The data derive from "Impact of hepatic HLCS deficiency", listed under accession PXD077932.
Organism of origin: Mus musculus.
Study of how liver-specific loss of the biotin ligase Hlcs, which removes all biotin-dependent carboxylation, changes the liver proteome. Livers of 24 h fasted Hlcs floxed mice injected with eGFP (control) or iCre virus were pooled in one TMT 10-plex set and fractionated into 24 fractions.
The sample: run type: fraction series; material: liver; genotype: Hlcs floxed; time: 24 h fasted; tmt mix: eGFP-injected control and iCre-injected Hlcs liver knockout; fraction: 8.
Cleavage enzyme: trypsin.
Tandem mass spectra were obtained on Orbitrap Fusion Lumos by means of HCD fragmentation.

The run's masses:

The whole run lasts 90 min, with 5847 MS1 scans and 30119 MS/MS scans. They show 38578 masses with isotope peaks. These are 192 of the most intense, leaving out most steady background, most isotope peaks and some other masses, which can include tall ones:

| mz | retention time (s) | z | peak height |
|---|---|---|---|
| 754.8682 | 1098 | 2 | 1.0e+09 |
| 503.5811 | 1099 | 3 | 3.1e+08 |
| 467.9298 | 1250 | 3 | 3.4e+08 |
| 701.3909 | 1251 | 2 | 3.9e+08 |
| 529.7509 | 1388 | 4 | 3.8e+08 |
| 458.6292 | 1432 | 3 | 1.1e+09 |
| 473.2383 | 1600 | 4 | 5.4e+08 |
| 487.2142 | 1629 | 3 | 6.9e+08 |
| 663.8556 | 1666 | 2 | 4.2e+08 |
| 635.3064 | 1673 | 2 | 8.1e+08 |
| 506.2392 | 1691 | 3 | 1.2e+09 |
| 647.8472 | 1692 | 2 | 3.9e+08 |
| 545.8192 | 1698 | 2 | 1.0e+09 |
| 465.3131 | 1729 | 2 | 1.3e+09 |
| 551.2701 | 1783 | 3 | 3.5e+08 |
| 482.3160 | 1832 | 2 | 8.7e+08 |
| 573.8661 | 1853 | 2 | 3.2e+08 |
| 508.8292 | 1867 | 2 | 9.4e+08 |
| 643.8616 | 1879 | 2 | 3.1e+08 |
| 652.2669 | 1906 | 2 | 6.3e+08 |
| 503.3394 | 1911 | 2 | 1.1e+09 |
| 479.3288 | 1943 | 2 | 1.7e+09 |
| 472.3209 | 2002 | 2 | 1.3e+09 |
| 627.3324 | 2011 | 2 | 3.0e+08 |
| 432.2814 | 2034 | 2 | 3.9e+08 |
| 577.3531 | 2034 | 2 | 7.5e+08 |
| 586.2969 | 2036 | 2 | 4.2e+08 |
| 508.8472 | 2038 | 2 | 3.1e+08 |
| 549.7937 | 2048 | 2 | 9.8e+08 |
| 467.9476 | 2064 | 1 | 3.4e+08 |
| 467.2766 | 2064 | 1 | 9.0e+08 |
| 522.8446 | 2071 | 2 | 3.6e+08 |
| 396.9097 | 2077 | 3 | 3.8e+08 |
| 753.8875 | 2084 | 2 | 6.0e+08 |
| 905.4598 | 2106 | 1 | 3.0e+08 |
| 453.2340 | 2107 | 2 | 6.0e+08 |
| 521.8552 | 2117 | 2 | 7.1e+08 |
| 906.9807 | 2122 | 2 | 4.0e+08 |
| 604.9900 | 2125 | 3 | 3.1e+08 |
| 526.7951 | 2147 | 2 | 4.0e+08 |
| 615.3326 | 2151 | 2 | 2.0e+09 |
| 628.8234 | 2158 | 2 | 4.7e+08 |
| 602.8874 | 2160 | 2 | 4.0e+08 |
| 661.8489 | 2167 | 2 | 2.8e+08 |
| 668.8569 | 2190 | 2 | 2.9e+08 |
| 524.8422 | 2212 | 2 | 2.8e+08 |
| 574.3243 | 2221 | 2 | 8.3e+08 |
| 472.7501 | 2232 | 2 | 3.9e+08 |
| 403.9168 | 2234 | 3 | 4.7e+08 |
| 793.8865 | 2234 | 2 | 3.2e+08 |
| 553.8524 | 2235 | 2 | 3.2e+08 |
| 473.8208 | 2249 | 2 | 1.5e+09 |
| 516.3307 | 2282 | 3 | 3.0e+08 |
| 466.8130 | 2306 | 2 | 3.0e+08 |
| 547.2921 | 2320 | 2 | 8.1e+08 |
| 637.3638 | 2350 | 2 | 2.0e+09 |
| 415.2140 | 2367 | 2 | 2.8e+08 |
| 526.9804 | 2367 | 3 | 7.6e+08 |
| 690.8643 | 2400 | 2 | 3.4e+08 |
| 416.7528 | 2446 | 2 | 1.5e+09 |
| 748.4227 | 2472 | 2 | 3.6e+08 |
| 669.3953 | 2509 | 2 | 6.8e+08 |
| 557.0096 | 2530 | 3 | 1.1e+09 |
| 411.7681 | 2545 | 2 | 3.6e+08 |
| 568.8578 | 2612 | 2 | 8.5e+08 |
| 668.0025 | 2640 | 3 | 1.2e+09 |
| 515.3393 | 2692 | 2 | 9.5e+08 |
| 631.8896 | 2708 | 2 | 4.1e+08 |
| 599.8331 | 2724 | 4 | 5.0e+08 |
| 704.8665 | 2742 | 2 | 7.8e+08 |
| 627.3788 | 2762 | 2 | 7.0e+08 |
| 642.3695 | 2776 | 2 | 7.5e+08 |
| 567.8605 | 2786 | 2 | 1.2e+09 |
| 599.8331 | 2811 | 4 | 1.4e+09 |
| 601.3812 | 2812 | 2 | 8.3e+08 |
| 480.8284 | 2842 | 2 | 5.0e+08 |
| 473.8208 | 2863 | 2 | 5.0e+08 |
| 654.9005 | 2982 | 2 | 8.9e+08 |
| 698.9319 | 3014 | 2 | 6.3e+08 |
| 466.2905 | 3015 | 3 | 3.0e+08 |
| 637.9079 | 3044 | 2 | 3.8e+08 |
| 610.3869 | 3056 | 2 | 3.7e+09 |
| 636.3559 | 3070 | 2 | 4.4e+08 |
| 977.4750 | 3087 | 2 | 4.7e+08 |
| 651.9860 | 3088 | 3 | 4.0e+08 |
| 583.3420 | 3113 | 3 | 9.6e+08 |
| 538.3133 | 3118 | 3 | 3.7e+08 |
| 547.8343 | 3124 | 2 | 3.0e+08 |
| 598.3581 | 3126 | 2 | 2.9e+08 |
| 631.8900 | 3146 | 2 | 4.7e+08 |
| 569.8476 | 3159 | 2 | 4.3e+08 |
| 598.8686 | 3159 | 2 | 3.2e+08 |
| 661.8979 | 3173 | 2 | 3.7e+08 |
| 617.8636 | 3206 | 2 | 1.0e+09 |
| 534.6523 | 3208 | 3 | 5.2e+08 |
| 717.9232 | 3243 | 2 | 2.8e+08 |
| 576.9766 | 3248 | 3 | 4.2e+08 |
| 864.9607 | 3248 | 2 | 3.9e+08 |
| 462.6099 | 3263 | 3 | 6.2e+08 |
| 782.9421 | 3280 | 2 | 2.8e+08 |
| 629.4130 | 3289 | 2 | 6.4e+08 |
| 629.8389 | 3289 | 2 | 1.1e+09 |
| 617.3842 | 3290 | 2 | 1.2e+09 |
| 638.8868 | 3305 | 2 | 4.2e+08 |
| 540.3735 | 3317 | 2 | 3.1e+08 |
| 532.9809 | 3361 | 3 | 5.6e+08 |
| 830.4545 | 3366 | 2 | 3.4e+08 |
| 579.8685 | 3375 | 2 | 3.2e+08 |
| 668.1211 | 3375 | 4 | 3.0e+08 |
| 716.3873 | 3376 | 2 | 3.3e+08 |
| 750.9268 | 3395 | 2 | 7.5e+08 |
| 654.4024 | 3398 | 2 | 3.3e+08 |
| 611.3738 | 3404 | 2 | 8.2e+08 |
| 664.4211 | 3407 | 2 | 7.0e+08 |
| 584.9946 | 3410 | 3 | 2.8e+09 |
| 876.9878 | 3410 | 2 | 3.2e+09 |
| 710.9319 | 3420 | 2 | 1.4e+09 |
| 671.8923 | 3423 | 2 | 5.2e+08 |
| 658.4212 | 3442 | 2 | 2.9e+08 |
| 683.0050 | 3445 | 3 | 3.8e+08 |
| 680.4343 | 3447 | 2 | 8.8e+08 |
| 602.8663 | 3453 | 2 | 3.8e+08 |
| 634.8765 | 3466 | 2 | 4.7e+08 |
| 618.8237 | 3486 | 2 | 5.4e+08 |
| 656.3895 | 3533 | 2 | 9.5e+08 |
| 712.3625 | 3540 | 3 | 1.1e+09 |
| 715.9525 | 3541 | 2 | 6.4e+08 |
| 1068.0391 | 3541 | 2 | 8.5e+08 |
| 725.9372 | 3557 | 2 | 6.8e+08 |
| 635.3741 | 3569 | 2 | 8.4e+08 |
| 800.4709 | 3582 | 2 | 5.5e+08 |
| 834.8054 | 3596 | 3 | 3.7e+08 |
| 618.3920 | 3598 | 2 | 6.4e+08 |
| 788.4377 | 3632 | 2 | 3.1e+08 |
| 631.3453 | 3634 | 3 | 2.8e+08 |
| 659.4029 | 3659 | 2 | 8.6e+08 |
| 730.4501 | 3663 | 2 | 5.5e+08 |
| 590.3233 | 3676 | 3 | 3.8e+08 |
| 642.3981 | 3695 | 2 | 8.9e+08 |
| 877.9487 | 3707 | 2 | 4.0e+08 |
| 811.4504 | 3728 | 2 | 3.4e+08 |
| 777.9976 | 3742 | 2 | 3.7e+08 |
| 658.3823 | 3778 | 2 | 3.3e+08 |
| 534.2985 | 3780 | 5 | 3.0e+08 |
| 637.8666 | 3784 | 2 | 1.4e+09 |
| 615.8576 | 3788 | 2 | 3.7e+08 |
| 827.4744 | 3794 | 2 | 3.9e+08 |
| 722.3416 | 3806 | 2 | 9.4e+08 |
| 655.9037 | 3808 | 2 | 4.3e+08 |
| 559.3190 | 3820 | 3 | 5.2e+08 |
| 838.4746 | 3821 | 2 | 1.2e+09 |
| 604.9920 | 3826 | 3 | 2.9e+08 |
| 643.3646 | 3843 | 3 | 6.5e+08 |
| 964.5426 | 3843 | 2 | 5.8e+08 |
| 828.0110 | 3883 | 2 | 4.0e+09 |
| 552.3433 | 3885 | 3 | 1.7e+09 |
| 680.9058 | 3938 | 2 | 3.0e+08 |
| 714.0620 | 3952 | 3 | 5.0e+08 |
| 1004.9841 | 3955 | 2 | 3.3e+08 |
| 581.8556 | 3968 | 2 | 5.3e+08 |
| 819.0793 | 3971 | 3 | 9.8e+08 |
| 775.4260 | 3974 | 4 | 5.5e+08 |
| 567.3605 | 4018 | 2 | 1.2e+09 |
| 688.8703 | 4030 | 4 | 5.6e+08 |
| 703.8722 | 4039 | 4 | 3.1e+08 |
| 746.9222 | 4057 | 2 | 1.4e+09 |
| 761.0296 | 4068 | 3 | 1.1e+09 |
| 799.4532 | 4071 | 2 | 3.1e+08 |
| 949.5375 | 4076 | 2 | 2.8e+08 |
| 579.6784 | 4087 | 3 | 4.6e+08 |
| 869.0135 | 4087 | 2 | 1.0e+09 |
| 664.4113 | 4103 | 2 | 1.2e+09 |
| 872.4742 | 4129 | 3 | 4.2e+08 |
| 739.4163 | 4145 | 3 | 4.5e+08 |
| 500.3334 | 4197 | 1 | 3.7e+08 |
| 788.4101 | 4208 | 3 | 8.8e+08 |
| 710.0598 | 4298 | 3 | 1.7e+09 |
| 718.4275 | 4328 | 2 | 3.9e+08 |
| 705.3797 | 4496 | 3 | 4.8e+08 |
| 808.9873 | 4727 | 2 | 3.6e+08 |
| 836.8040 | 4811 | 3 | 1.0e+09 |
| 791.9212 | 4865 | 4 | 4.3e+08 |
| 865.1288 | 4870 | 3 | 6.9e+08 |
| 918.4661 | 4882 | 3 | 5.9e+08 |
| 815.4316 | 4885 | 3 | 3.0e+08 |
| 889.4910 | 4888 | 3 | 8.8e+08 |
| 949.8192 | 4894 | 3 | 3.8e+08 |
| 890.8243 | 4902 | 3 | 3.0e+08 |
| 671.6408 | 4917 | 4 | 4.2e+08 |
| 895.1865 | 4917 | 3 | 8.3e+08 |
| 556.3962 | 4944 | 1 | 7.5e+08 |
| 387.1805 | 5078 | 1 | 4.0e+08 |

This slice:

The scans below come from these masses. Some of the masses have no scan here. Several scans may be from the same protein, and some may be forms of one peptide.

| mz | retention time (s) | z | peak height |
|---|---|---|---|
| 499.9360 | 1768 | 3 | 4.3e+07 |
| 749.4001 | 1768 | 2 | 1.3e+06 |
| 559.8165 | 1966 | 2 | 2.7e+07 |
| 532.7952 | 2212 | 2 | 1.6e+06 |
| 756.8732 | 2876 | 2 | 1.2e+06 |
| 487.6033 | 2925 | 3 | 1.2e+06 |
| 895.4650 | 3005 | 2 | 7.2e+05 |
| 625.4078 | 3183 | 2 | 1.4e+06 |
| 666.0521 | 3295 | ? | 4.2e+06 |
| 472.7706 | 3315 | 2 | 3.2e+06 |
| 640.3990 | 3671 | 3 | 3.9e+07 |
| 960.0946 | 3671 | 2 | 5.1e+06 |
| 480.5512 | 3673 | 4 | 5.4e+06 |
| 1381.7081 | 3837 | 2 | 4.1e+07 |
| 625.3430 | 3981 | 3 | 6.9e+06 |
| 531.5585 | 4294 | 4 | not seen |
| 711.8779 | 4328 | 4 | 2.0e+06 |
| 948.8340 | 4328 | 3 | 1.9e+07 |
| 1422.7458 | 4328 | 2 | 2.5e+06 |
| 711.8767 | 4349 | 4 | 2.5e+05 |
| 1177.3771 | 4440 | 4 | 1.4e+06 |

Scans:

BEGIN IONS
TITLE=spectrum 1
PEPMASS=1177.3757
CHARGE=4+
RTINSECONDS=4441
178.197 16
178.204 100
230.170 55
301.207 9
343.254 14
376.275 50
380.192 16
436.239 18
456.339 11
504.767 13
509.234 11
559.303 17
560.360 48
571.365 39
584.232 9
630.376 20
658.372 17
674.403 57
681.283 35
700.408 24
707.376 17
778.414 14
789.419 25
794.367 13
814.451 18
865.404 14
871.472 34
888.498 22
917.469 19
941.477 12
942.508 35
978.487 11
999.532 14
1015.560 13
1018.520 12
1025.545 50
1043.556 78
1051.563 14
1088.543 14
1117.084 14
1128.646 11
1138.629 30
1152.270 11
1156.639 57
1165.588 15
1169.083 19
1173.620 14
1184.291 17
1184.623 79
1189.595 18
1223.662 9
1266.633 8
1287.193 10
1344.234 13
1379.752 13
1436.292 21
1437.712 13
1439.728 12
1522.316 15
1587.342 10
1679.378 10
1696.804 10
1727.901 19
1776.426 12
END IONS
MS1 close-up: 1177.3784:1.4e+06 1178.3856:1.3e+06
Annotated peaks: 376.275 y1; 560.360 y3; 674.403 y4; 888.498 y6; 1051.563 y7; 1117.084 y17^2; 1173.620 y18^2; 1287.193 y20^2; 1184.291 y30^3; 343.254 b1; 456.339 b2; 571.365 b3; 700.408 b4; 814.451 b5; 871.472 b6; 942.508 b7; 1043.556 b8; 1156.639 b9; 436.239 y6-NH3^2; 917.469 y14-NH3^2; 1025.545 b8-H2O; 1138.629 b9-H2O; 1015.560 a8; 1128.646 a9; 380.192 internal PPGQ; 509.234 internal PPGQE; 584.232 internal PGQEGD; 230.170 whole tag
Peptide: [+229.1629]-ILDENGATLPPGQEGDIALQVLPERPFGLFTHYVDNPSK[+229.1629] (90%)
Likely co-fragmented peptide: [+229.1629]-AGSNVMQTFTFYASEDK[+229.1629] [z=2] - 559.303 b4; 658.372 b5; 707.376 y4; 778.414 y5; 941.477 y6; 1018.520 b8; 1088.543 y7; 1165.588 b9; 1189.595 y8; 1266.633 b10; 1437.712 y10; 1696.804 y12

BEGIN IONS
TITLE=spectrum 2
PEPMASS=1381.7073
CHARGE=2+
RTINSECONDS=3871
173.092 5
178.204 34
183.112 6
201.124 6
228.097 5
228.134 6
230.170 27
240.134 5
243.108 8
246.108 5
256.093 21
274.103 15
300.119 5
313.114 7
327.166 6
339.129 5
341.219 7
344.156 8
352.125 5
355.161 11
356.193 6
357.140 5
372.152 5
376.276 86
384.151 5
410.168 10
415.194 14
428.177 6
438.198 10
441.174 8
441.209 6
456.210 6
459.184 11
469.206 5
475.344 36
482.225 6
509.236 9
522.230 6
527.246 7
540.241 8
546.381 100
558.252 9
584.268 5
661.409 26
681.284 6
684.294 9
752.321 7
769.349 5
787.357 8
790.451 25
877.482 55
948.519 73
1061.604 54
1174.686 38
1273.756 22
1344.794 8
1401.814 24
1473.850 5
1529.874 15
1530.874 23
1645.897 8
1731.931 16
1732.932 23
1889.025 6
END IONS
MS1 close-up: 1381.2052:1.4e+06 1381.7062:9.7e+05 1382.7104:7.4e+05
Annotated peaks: -
Peptide: unidentified

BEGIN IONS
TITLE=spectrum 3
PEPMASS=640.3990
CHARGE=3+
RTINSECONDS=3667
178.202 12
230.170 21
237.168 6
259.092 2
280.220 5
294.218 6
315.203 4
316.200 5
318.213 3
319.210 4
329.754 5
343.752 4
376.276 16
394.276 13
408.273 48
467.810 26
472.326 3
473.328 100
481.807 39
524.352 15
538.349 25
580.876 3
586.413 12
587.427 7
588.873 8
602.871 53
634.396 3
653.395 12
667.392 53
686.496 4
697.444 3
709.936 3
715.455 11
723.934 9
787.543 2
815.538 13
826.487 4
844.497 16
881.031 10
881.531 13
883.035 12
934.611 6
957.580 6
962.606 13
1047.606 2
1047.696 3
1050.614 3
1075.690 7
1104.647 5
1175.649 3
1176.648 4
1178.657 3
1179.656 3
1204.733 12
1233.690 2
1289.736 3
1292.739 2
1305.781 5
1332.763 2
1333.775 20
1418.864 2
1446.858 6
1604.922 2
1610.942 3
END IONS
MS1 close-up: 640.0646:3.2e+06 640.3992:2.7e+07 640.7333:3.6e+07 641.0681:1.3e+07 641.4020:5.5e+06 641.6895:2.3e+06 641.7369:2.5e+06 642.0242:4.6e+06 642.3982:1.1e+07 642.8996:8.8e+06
Annotated peaks: 376.276 y1; 473.328 y2; 237.168 y2^2; 586.413 y3; 715.455 y4; 844.497 y5; 957.580 y6; 1104.647 y7; 1233.690 y8; 1332.763 y9; 587.427 b1; 294.218 b1^2; 686.496 b2; 343.752 b2^2; 815.538 b3; 408.273 b3^2; 962.606 b4; 481.807 b4^2; 1075.690 b5; 538.349 b5^2; 1204.733 b6; 602.871 b6^2; 1333.775 b7; 667.392 b7^2; 1446.858 b8; 723.934 b8^2; 697.444 y4-H2O; 826.487 y5-H2O; 787.543 a3; 934.611 a4; 1047.696 a5; 1305.781 a7; 1418.864 a8; 634.396 precursor-H2O^3; 259.092 internal EE; 230.170 whole tag
Peptide: [+229.1629]-K[+229.1629]VEFIEELPK[+229.1629] (99%)

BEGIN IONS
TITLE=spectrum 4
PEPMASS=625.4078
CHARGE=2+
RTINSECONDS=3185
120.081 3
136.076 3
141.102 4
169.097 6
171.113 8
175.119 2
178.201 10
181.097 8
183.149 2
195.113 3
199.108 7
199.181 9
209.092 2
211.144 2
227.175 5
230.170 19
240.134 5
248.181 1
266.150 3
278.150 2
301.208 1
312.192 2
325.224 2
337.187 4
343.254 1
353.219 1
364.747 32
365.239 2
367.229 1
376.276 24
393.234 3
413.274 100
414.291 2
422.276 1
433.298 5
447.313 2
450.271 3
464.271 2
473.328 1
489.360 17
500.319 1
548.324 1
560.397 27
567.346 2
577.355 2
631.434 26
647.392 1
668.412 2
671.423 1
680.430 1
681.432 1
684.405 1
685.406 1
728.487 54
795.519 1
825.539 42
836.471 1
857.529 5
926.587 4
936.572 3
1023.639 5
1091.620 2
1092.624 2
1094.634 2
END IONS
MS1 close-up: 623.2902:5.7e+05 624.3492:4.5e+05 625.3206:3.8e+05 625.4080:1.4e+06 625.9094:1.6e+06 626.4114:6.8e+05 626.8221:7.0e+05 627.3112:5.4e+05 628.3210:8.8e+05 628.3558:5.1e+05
Annotated peaks: 376.276 y1; 489.360 y2; 560.397 y3; 631.434 y4; 728.487 y5; 364.747 y5^2; 825.539 y6; 413.274 y6^2; 926.587 y7; 1023.639 y8; 227.175 b2; 199.181 a2; 141.102 internal PA-CO; 169.097 internal PA; 171.113 internal PT-CO; 181.097 internal PT-H2O; 183.149 internal LP-CO; 195.113 internal PP; 199.108 internal PT; 211.144 internal LP; 240.134 internal PAA; 266.150 internal PPA; 312.192 internal LPT; 337.187 internal PPAA; 353.219 internal PAAL; 450.271 internal PPAAL; 230.170 whole tag
Peptide: ILPTPPAALK[+229.1629] (99%)

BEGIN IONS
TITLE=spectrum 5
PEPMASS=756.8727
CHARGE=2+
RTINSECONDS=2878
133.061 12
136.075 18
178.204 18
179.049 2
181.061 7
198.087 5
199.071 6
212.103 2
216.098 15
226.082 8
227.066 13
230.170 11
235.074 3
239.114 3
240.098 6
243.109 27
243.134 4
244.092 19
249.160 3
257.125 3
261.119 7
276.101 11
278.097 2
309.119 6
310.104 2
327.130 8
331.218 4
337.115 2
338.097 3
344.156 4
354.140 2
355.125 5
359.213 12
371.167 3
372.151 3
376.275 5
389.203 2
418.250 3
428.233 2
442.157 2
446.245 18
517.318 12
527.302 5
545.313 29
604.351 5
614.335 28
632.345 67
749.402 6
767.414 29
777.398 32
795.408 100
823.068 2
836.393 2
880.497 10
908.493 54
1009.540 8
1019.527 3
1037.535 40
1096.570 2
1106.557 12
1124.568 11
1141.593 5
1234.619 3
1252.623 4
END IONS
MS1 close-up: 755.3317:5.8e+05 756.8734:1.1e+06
Annotated peaks: 133.061 y1; 261.119 y2; 359.213 b1; 446.245 b2; 545.313 b3; 632.345 b4; 795.408 b5; 908.493 b6; 1037.535 b7; 1124.568 b8; 1252.623 b9; 243.109 y2-H2O; 244.092 y2-NH3; 371.167 y3-H2O; 372.151 y3-NH3; 428.233 b2-H2O; 527.302 b3-H2O; 614.335 b4-H2O; 777.398 b5-H2O; 1019.527 b7-H2O; 1106.557 b8-H2O; 1234.619 b9-H2O; 331.218 a1; 418.250 a2; 517.318 a3; 604.351 a4; 767.414 a5; 880.497 a6; 1009.540 a7; 1096.570 a8; 198.087 internal SQ-H2O; 216.098 internal SQ; 243.134 internal LE; 257.125 internal QQ; 344.156 internal SQQ; 136.075 immonium Y; 230.170 whole tag
Peptide: [+229.1629]-ESVSYLESQQN (99%)

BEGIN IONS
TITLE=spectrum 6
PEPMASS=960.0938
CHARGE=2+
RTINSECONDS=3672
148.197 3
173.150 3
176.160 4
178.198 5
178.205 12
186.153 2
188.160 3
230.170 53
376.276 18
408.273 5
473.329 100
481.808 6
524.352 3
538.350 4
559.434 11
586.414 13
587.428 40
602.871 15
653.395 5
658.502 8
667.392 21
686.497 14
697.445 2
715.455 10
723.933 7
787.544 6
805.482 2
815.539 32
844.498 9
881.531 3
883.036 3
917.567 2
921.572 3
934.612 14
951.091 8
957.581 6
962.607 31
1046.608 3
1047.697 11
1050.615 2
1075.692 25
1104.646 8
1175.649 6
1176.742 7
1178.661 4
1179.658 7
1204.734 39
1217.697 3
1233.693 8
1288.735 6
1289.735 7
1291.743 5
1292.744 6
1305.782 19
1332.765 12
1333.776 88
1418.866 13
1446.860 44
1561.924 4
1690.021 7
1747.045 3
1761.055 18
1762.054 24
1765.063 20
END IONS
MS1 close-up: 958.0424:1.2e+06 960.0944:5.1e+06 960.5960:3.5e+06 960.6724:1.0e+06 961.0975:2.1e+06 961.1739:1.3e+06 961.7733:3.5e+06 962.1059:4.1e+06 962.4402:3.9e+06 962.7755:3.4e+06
The same neutral mass as scan 3, in a different charge state and at about the same time. Recurring here: scan 3's y2, y3, y4, y5, y6, y7, y8 and y9.
Annotated peaks: 376.276 y1; 473.329 y2; 586.414 y3; 715.455 y4; 844.498 y5; 957.581 y6; 1104.646 y7; 1233.693 y8; 1332.765 y9; 587.428 b1; 686.497 b2; 815.539 b3; 962.607 b4; 1075.692 b5; 538.350 b5^2; 1204.734 b6; 602.871 b6^2; 1333.776 b7; 667.392 b7^2; 1446.860 b8; 723.933 b8^2; 697.445 y4-H2O; 559.434 a1; 658.502 a2; 787.544 a3; 934.612 a4; 1047.697 a5; 1176.742 a6; 1305.782 a7; 1418.866 a8; 951.091 precursor-H2O^2; 230.170 whole tag
Peptide: [+229.1629]-K[+229.1629]VEFIEELPK[+229.1629] (99%)

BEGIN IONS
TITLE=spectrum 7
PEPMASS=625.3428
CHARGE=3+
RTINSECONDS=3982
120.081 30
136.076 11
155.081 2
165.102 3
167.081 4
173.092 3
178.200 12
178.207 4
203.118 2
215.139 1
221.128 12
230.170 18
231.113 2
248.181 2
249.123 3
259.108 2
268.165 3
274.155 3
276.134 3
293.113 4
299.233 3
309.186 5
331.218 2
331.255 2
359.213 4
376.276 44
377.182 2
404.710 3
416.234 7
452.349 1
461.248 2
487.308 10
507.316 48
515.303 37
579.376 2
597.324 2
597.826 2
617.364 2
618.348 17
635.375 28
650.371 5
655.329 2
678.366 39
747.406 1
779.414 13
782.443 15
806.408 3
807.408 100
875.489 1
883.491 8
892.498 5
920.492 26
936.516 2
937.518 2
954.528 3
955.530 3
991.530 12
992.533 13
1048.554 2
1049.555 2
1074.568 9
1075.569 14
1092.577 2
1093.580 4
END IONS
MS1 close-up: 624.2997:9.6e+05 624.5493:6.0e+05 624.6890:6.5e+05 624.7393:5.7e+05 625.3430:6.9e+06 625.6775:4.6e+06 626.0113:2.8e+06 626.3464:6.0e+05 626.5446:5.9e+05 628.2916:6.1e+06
Annotated peaks: 376.276 y1; 507.316 y2; 635.375 y3; 782.443 y4; 883.491 y5; 954.528 y6; 359.213 b1; 416.234 b2; 515.303 b3; 678.366 b4; 807.408 b5; 920.492 b6; 991.530 b7; 1092.577 b8; 617.364 y3-H2O; 618.348 y3-NH3; 936.516 y6-H2O; 1074.568 b8-H2O; 331.218 a1; 487.308 a3; 650.371 a4; 779.414 a5; 892.498 a6; 155.081 internal AT-H2O; 173.092 internal AT; 221.128 internal TF-CO; 231.113 internal TF-H2O; 249.123 internal TF; 276.134 internal FQ; 293.113 internal YE; 377.182 internal TFQ; 120.081 immonium F; 136.076 immonium Y; 230.170 whole tag; 955.530 y6 iso1; 992.533 b7 iso1
Peptide: [+229.1629]-EGVYELATFQMK[+229.1629] (99%)

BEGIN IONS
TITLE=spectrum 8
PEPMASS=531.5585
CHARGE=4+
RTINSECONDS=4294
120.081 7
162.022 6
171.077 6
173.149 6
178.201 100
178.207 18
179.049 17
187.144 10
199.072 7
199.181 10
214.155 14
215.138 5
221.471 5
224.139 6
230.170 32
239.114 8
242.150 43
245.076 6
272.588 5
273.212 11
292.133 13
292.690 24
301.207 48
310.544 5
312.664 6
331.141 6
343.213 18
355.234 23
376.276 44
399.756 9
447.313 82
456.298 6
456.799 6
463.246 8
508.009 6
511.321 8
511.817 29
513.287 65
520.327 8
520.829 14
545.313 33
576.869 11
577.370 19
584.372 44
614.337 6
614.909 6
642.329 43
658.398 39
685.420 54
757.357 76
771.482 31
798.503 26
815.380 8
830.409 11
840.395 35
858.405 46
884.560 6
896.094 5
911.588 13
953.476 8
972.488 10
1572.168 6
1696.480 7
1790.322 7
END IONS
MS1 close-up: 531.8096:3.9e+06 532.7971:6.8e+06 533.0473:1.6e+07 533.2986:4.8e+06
Annotated peaks: 376.276 y1; 447.313 y2; 584.372 y3; 292.690 y3^2; 685.420 y4; 343.213 y4^2; 798.503 y5; 399.756 y5^2; 911.588 y6; 456.298 y6^2; 520.327 y7^2; 576.869 y8^2; 301.207 b1; 513.287 b3; 642.329 b4; 757.357 b5; 858.405 b6; 511.321 y7-H2O^2; 511.817 y7-NH3^2; 840.395 b6-H2O; 953.476 b7-H2O; 273.212 a1; 614.337 a4; 830.409 a6; 187.144 internal TL-CO; 214.155 internal IQ-CO; 215.138 internal TL; 239.114 internal TH; 242.150 internal IQ; 245.076 internal DE; 355.234 internal LIQ; 230.170 whole tag; 456.799 y6^2 iso1
Peptide: [+229.1629]-APDEDTLIQLLTHAK[+229.1629] (99%)

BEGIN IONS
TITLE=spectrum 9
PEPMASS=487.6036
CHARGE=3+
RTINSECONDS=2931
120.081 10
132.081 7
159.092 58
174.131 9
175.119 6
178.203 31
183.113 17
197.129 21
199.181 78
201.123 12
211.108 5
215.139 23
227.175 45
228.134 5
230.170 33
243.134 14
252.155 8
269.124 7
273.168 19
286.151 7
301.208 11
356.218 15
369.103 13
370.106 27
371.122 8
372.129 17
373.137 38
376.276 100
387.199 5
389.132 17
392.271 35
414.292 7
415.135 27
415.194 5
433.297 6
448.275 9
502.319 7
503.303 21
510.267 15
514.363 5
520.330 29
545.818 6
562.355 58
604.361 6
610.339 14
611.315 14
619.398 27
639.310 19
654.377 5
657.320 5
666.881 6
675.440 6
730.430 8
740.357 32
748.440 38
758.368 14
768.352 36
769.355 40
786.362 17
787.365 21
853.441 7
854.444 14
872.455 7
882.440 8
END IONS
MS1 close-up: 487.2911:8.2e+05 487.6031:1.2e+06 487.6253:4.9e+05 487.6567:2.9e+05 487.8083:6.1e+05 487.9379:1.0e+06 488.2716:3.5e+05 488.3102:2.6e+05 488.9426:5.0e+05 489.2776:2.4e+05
Annotated peaks: 376.276 y1; 562.355 y2; 675.440 y3; 243.134 b2; 657.320 b5; 786.362 b6; 273.168 y2-NH3^2; 510.267 b4-H2O; 639.310 b5-H2O; 768.352 b6-H2O; 215.139 a2; 758.368 a6; 415.194 internal ERE; 159.092 immonium W; 230.170 whole tag
Peptide: ELEREELWK[+229.1629] (99%)

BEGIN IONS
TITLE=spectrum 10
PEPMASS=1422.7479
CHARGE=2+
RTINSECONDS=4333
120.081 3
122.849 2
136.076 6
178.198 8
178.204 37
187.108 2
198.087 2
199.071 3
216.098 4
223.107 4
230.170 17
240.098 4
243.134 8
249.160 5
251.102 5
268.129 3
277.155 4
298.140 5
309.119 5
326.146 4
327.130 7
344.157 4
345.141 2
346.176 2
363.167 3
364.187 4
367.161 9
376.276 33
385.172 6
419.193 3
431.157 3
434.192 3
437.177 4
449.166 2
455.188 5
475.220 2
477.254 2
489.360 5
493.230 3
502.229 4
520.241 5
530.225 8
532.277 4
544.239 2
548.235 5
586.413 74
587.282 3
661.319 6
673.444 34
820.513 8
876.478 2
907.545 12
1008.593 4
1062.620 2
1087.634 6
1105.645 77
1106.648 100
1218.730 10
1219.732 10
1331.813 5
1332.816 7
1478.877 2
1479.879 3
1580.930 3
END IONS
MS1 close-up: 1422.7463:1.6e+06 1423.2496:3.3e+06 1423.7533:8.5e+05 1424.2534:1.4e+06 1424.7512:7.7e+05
Annotated peaks: 376.276 y1; 489.360 y2; 586.413 y3; 673.444 y4; 820.513 y5; 907.545 y6; 1008.593 y7; 1105.645 y8; 1218.730 y9; 1331.813 y10; 1478.877 y11; 1087.634 y8-H2O; 199.071 b2-H2O; 298.140 b3-H2O; 385.172 b4-H2O; 548.235 b5-H2O; 661.319 b6-H2O; 187.108 internal SV; 198.087 internal SQ-H2O; 216.098 internal SQ; 223.107 internal SY-CO; 243.134 internal LE; 249.160 internal YL-CO; 251.102 internal SY; 277.155 internal YL; 326.146 internal SQQ-H2O; 327.130 internal ESQ-H2O; 344.157 internal SQQ; 345.141 internal ESQ; 346.176 internal SYL-H2O; 363.167 internal NTF; 364.187 internal SYL; 419.193 internal SFSP; 493.230 internal SYLE; 520.241 internal PTSFS; 120.081 immonium F; 136.076 immonium Y; 230.170 whole tag; 1106.648 y8 iso1; 1219.732 y9 iso1; 1332.816 y10 iso1; 1479.879 y11 iso1
Peptide: ESVSYLESQQNTFLIPTSFSPLK[+229.1629] (99%)

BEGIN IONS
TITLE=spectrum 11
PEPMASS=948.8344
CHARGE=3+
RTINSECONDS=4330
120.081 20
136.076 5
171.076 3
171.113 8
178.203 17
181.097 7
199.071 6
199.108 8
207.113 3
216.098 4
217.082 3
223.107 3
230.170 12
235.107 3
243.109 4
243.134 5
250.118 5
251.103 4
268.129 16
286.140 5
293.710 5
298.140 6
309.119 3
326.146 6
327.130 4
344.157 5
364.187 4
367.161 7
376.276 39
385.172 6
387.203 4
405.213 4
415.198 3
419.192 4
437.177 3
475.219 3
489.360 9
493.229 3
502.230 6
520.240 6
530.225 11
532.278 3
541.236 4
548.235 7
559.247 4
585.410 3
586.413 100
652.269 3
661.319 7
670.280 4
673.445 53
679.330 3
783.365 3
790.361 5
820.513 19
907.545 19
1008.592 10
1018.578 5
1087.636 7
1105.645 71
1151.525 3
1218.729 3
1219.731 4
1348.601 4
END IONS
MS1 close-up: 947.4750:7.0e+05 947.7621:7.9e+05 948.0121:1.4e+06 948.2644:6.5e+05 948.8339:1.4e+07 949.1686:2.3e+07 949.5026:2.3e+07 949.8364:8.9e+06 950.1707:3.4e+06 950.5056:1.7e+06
Same neutral mass as scan 10, in a different charge state and at about the same time. Shared peaks include that scan's y2, y3, y4, y5, y6, y7, y8 and y9.
Annotated peaks: 376.276 y1; 489.360 y2; 586.413 y3; 293.710 y3^2; 673.445 y4; 820.513 y5; 907.545 y6; 1008.592 y7; 1105.645 y8; 1218.729 y9; 217.082 b2; 679.330 b6; 1151.525 b10; 1087.636 y8-H2O; 199.071 b2-H2O; 298.140 b3-H2O; 385.172 b4-H2O; 548.235 b5-H2O; 661.319 b6-H2O; 790.361 b7-H2O; 1348.601 b12-H2O; 171.113 internal PT-CO; 181.097 internal PT-H2O; 199.108 internal PT; 207.113 internal SF-CO; 216.098 internal SQ; 223.107 internal SY-CO; 235.107 internal SF; 243.109 internal QN; 243.134 internal LE; 251.103 internal SY; 268.129 internal PTS-H2O; 286.140 internal PTS; 326.146 internal SQQ-H2O; 344.157 internal SQQ; 364.187 internal SYL; 419.192 internal SFSP; 493.229 internal SYLE; 520.240 internal PTSFS; 120.081 immonium F; 136.076 immonium Y; 230.170 whole tag; 1219.731 y9 iso1
Peptide: ESVSYLESQQNTFLIPTSFSPLK[+229.1629] (99%)

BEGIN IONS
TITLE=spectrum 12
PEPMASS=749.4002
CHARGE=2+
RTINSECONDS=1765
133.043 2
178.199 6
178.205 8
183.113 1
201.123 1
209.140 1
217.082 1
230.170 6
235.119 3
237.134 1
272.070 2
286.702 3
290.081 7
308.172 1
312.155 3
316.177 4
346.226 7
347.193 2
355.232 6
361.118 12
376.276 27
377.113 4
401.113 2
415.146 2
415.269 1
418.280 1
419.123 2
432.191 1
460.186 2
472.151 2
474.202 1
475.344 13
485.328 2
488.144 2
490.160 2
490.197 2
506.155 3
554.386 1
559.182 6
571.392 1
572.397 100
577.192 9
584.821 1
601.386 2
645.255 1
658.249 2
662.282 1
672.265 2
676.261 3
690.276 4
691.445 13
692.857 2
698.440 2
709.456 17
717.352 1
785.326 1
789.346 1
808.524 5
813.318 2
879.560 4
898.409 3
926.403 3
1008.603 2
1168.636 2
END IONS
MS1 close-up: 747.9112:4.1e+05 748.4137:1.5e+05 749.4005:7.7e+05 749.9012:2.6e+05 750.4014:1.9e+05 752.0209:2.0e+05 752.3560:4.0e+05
Annotated peaks: 376.276 y1; 475.344 y2; 572.397 y3; 709.456 y4; 808.524 y5; 879.560 y6; 1008.603 y7; 1168.636 y8; 584.821 y8^2; 692.857 y10^2; 201.123 b2; 490.197 b4; 690.276 b6; 789.346 b7; 926.403 b8; 554.386 y3-H2O; 691.445 y4-H2O; 183.113 b2-H2O; 312.155 b3-H2O; 672.265 b6-H2O; 662.282 a6; 898.409 a8; 209.140 internal VH-CO; 217.082 internal SE; 235.119 internal HP; 237.134 internal VH; 272.070 internal EC[+57.0215]-H2O; 290.081 internal EC[+57.0215]; 308.172 internal AVH; 361.118 internal C[+57.0215]EA; 377.113 internal SEC[+57.0215]; 401.113 internal EC[+57.0215]E-H2O; 419.123 internal EC[+57.0215]E; 460.186 internal C[+57.0215]EAV; 490.160 internal EC[+57.0215]EA; 506.155 internal SEC[+57.0215]E; 133.043 immonium C(cam); 230.170 whole tag
Peptide: ISEC[+57.0215]EAVHPVK[+229.1629] (99%)

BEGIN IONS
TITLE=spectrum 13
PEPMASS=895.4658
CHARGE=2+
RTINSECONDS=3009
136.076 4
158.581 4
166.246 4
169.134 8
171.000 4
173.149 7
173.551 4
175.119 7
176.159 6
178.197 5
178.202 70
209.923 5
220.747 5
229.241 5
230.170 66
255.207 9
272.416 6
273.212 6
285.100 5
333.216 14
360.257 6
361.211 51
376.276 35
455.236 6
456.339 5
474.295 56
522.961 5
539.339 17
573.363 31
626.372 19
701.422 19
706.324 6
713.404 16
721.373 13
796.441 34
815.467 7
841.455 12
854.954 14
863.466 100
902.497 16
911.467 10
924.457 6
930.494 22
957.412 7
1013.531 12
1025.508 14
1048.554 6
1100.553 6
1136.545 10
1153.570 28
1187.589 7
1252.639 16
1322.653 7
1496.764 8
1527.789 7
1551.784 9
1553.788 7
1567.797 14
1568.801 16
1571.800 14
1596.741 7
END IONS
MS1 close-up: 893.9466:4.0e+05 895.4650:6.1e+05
Annotated peaks: 376.276 y1; 539.339 y2; 626.372 y3; 713.404 y4; 361.211 b1; 474.295 b2; 573.363 b3; 701.422 b4; 815.467 b5; 930.494 b6; 796.441 y5-CH4SO; 911.467 y6-CH4SO; 1025.508 y7-CH4SO; 1153.570 y8-CH4SO; 1252.639 y9-CH4SO; 1013.531 b7-CH4SO; 1187.589 b9-CH4SO; 333.216 a1; 902.497 a6; 863.466 precursor-CH4SO^2; 136.076 immonium Y; 230.170 whole tag
Peptide: [+229.1629]-MLVQNDM[+15.9949]SSYK[+229.1629] (99%)

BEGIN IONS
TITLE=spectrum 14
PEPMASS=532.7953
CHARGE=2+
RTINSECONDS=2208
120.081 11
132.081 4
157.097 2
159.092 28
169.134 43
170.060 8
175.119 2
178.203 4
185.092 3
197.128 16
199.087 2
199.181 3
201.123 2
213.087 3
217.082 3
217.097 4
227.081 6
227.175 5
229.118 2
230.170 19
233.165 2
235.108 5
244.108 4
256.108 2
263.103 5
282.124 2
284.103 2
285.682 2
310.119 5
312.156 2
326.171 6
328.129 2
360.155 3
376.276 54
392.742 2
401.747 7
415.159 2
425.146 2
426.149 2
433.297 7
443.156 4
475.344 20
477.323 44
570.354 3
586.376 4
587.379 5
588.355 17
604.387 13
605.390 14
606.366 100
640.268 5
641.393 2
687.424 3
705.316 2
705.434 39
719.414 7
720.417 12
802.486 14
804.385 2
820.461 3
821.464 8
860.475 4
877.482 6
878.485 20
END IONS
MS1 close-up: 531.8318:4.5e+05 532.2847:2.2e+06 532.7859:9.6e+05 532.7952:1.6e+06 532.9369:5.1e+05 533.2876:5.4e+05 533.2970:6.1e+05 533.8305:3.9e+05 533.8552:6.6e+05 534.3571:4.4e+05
Annotated peaks: 376.276 y1; 477.323 y2; 606.366 y3; 705.434 y4; 802.486 y5; 401.747 y5^2; 263.103 b2; 360.155 b3; 588.355 y3-H2O; 687.424 y4-H2O; 392.742 y5-H2O^2; 235.108 a2; 169.134 internal PV-CO; 185.092 internal DP-CO; 197.128 internal PV; 201.123 internal VE-CO; 213.087 internal DP; 229.118 internal VE; 312.156 internal DPV; 326.171 internal PVE; 120.081 immonium F; 230.170 whole tag
Peptide: FDPVETK[+229.1629] (95%)

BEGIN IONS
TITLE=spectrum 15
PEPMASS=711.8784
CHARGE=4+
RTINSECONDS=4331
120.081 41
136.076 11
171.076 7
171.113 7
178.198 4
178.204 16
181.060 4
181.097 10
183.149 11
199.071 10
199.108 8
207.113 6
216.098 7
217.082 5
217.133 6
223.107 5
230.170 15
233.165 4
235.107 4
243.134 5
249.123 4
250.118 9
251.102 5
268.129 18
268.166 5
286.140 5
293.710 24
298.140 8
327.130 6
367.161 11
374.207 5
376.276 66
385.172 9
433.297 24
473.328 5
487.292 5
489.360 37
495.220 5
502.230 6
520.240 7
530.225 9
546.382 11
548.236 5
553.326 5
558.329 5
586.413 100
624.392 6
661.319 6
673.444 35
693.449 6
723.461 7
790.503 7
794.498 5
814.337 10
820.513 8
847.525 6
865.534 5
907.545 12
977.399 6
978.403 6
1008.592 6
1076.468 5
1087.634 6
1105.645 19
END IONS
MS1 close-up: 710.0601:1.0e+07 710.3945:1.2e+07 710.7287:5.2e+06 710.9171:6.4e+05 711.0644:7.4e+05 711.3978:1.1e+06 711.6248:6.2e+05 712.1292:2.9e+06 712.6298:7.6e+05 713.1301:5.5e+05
Same neutral mass as scan 11, at another charge and at about the same time. Recurring here: scan 11's y2, y3, y3^2, y4, y5, y6, y7 and y8.
Annotated peaks: 376.276 y1; 489.360 y2; 586.413 y3; 293.710 y3^2; 673.444 y4; 820.513 y5; 907.545 y6; 1008.592 y7; 1105.645 y8; 553.326 y8^2; 217.082 b2; 1087.634 y8-H2O; 199.071 b2-H2O; 298.140 b3-H2O; 385.172 b4-H2O; 548.236 b5-H2O; 661.319 b6-H2O; 171.113 internal PT-CO; 181.097 internal PT-H2O; 199.108 internal PT; 207.113 internal SF-CO; 216.098 internal SQ; 223.107 internal SY-CO; 235.107 internal SF; 243.134 internal LE; 249.123 internal TF; 251.102 internal SY; 268.129 internal PTS-H2O; 286.140 internal PTS; 520.240 internal PTSFS; 120.081 immonium F; 136.076 immonium Y; 230.170 whole tag
Peptide: ESVSYLESQQNTFLIPTSFSPLK[+229.1629] (90%)

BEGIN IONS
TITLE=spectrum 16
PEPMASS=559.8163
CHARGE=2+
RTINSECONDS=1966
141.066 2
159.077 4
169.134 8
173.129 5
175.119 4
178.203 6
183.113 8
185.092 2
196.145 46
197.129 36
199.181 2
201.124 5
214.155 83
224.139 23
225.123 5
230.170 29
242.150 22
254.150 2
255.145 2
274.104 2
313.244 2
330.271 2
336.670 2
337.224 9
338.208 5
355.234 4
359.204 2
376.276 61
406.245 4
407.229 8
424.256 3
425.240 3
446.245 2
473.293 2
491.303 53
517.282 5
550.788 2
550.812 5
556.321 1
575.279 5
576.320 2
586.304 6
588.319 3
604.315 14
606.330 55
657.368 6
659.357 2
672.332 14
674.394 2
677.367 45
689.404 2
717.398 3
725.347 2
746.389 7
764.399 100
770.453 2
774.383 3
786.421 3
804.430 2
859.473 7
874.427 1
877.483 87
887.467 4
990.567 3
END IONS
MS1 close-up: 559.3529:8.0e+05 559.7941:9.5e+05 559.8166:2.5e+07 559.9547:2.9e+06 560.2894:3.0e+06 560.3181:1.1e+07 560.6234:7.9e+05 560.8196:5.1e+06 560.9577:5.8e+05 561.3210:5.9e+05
Annotated peaks: 376.276 y1; 491.303 y2; 606.330 y3; 677.367 y4; 764.399 y5; 877.483 y6; 990.567 y7; 242.150 b2; 355.234 b3; 473.293 y2-H2O; 588.319 y3-H2O; 659.357 y4-H2O; 746.389 y5-H2O; 859.473 y6-H2O; 224.139 b2-H2O; 225.123 b2-NH3; 337.224 b3-H2O; 338.208 b3-NH3; 424.256 b4-H2O; 425.240 b4-NH3; 725.347 b7-H2O; 214.155 a2; 550.812 precursor-H2O^2; 141.066 internal SA-H2O; 159.077 internal SA; 173.129 internal LS-CO; 183.113 internal LS-H2O; 201.124 internal LS; 274.104 internal SAD; 230.170 whole tag
Peptide: QILSADDK[+229.1629] (99%)

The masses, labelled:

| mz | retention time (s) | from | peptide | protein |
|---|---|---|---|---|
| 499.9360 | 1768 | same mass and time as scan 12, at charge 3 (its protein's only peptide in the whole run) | ISEC[+57.0215]EAVHPVK[+229.1629] | Mlycd (rests on one peptide) |
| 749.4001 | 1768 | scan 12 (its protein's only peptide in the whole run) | ISEC[+57.0215]EAVHPVK[+229.1629] | Mlycd (rests on one peptide) |
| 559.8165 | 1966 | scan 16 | QILSADDK[+229.1629] | Strap |
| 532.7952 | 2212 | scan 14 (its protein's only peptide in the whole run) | FDPVETK[+229.1629] | Ero1b (rests on one peptide) |
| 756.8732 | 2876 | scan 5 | [+229.1629]-ESVSYLESQQN | Nipsnap3b |
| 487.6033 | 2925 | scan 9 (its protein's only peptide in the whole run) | ELEREELWK[+229.1629] | Ppp2r5a (rests on one peptide) |
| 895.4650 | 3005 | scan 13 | [+229.1629]-MLVQNDM[+15.9949]SSYK[+229.1629] | Acsm3 |
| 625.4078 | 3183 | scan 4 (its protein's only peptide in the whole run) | ILPTPPAALK[+229.1629] | Ppip5k2 (rests on one peptide) |
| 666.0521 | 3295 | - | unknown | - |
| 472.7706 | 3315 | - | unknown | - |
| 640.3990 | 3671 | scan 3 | [+229.1629]-K[+229.1629]VEFIEELPK[+229.1629] | Acsm3 |
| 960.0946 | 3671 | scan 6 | [+229.1629]-K[+229.1629]VEFIEELPK[+229.1629] | Acsm3 |
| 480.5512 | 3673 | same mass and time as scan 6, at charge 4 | [+229.1629]-K[+229.1629]VEFIEELPK[+229.1629] | Acsm3 |
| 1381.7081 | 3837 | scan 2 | unknown | - |
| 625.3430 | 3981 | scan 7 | [+229.1629]-EGVYELATFQMK[+229.1629] | Nipsnap3b |
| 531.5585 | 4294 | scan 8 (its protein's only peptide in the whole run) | [+229.1629]-APDEDTLIQLLTHAK[+229.1629] | Ptrh2 (rests on one peptide) |
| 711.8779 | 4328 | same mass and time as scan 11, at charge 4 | ESVSYLESQQNTFLIPTSFSPLK[+229.1629] | Nipsnap3b |
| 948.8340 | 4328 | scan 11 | ESVSYLESQQNTFLIPTSFSPLK[+229.1629] | Nipsnap3b |
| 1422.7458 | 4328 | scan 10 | ESVSYLESQQNTFLIPTSFSPLK[+229.1629] | Nipsnap3b |
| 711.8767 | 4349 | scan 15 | ESVSYLESQQNTFLIPTSFSPLK[+229.1629] | Nipsnap3b |
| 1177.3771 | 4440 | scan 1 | [+229.1629]-ILDENGATLPPGQEGDIALQVLPERPFGLFTHYVDNPSK[+229.1629] | Acsm3 |

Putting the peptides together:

- Scans 1, 3, 6 and 13: 3 peptides of Acyl-coenzyme A synthetase ACSM3, mitochondrial (Acsm3, Q3UNX5). These scans cover residues 326-336, 403-441 and 552-561 of its 580 residues.
- Scans 5, 7, 10, 11 and 15: 3 peptides of Protein NipSnap homolog 3B (Nipsnap3b, Q9CQE1). These scans cover residues 143-154 and 225-247 of its 247 residues.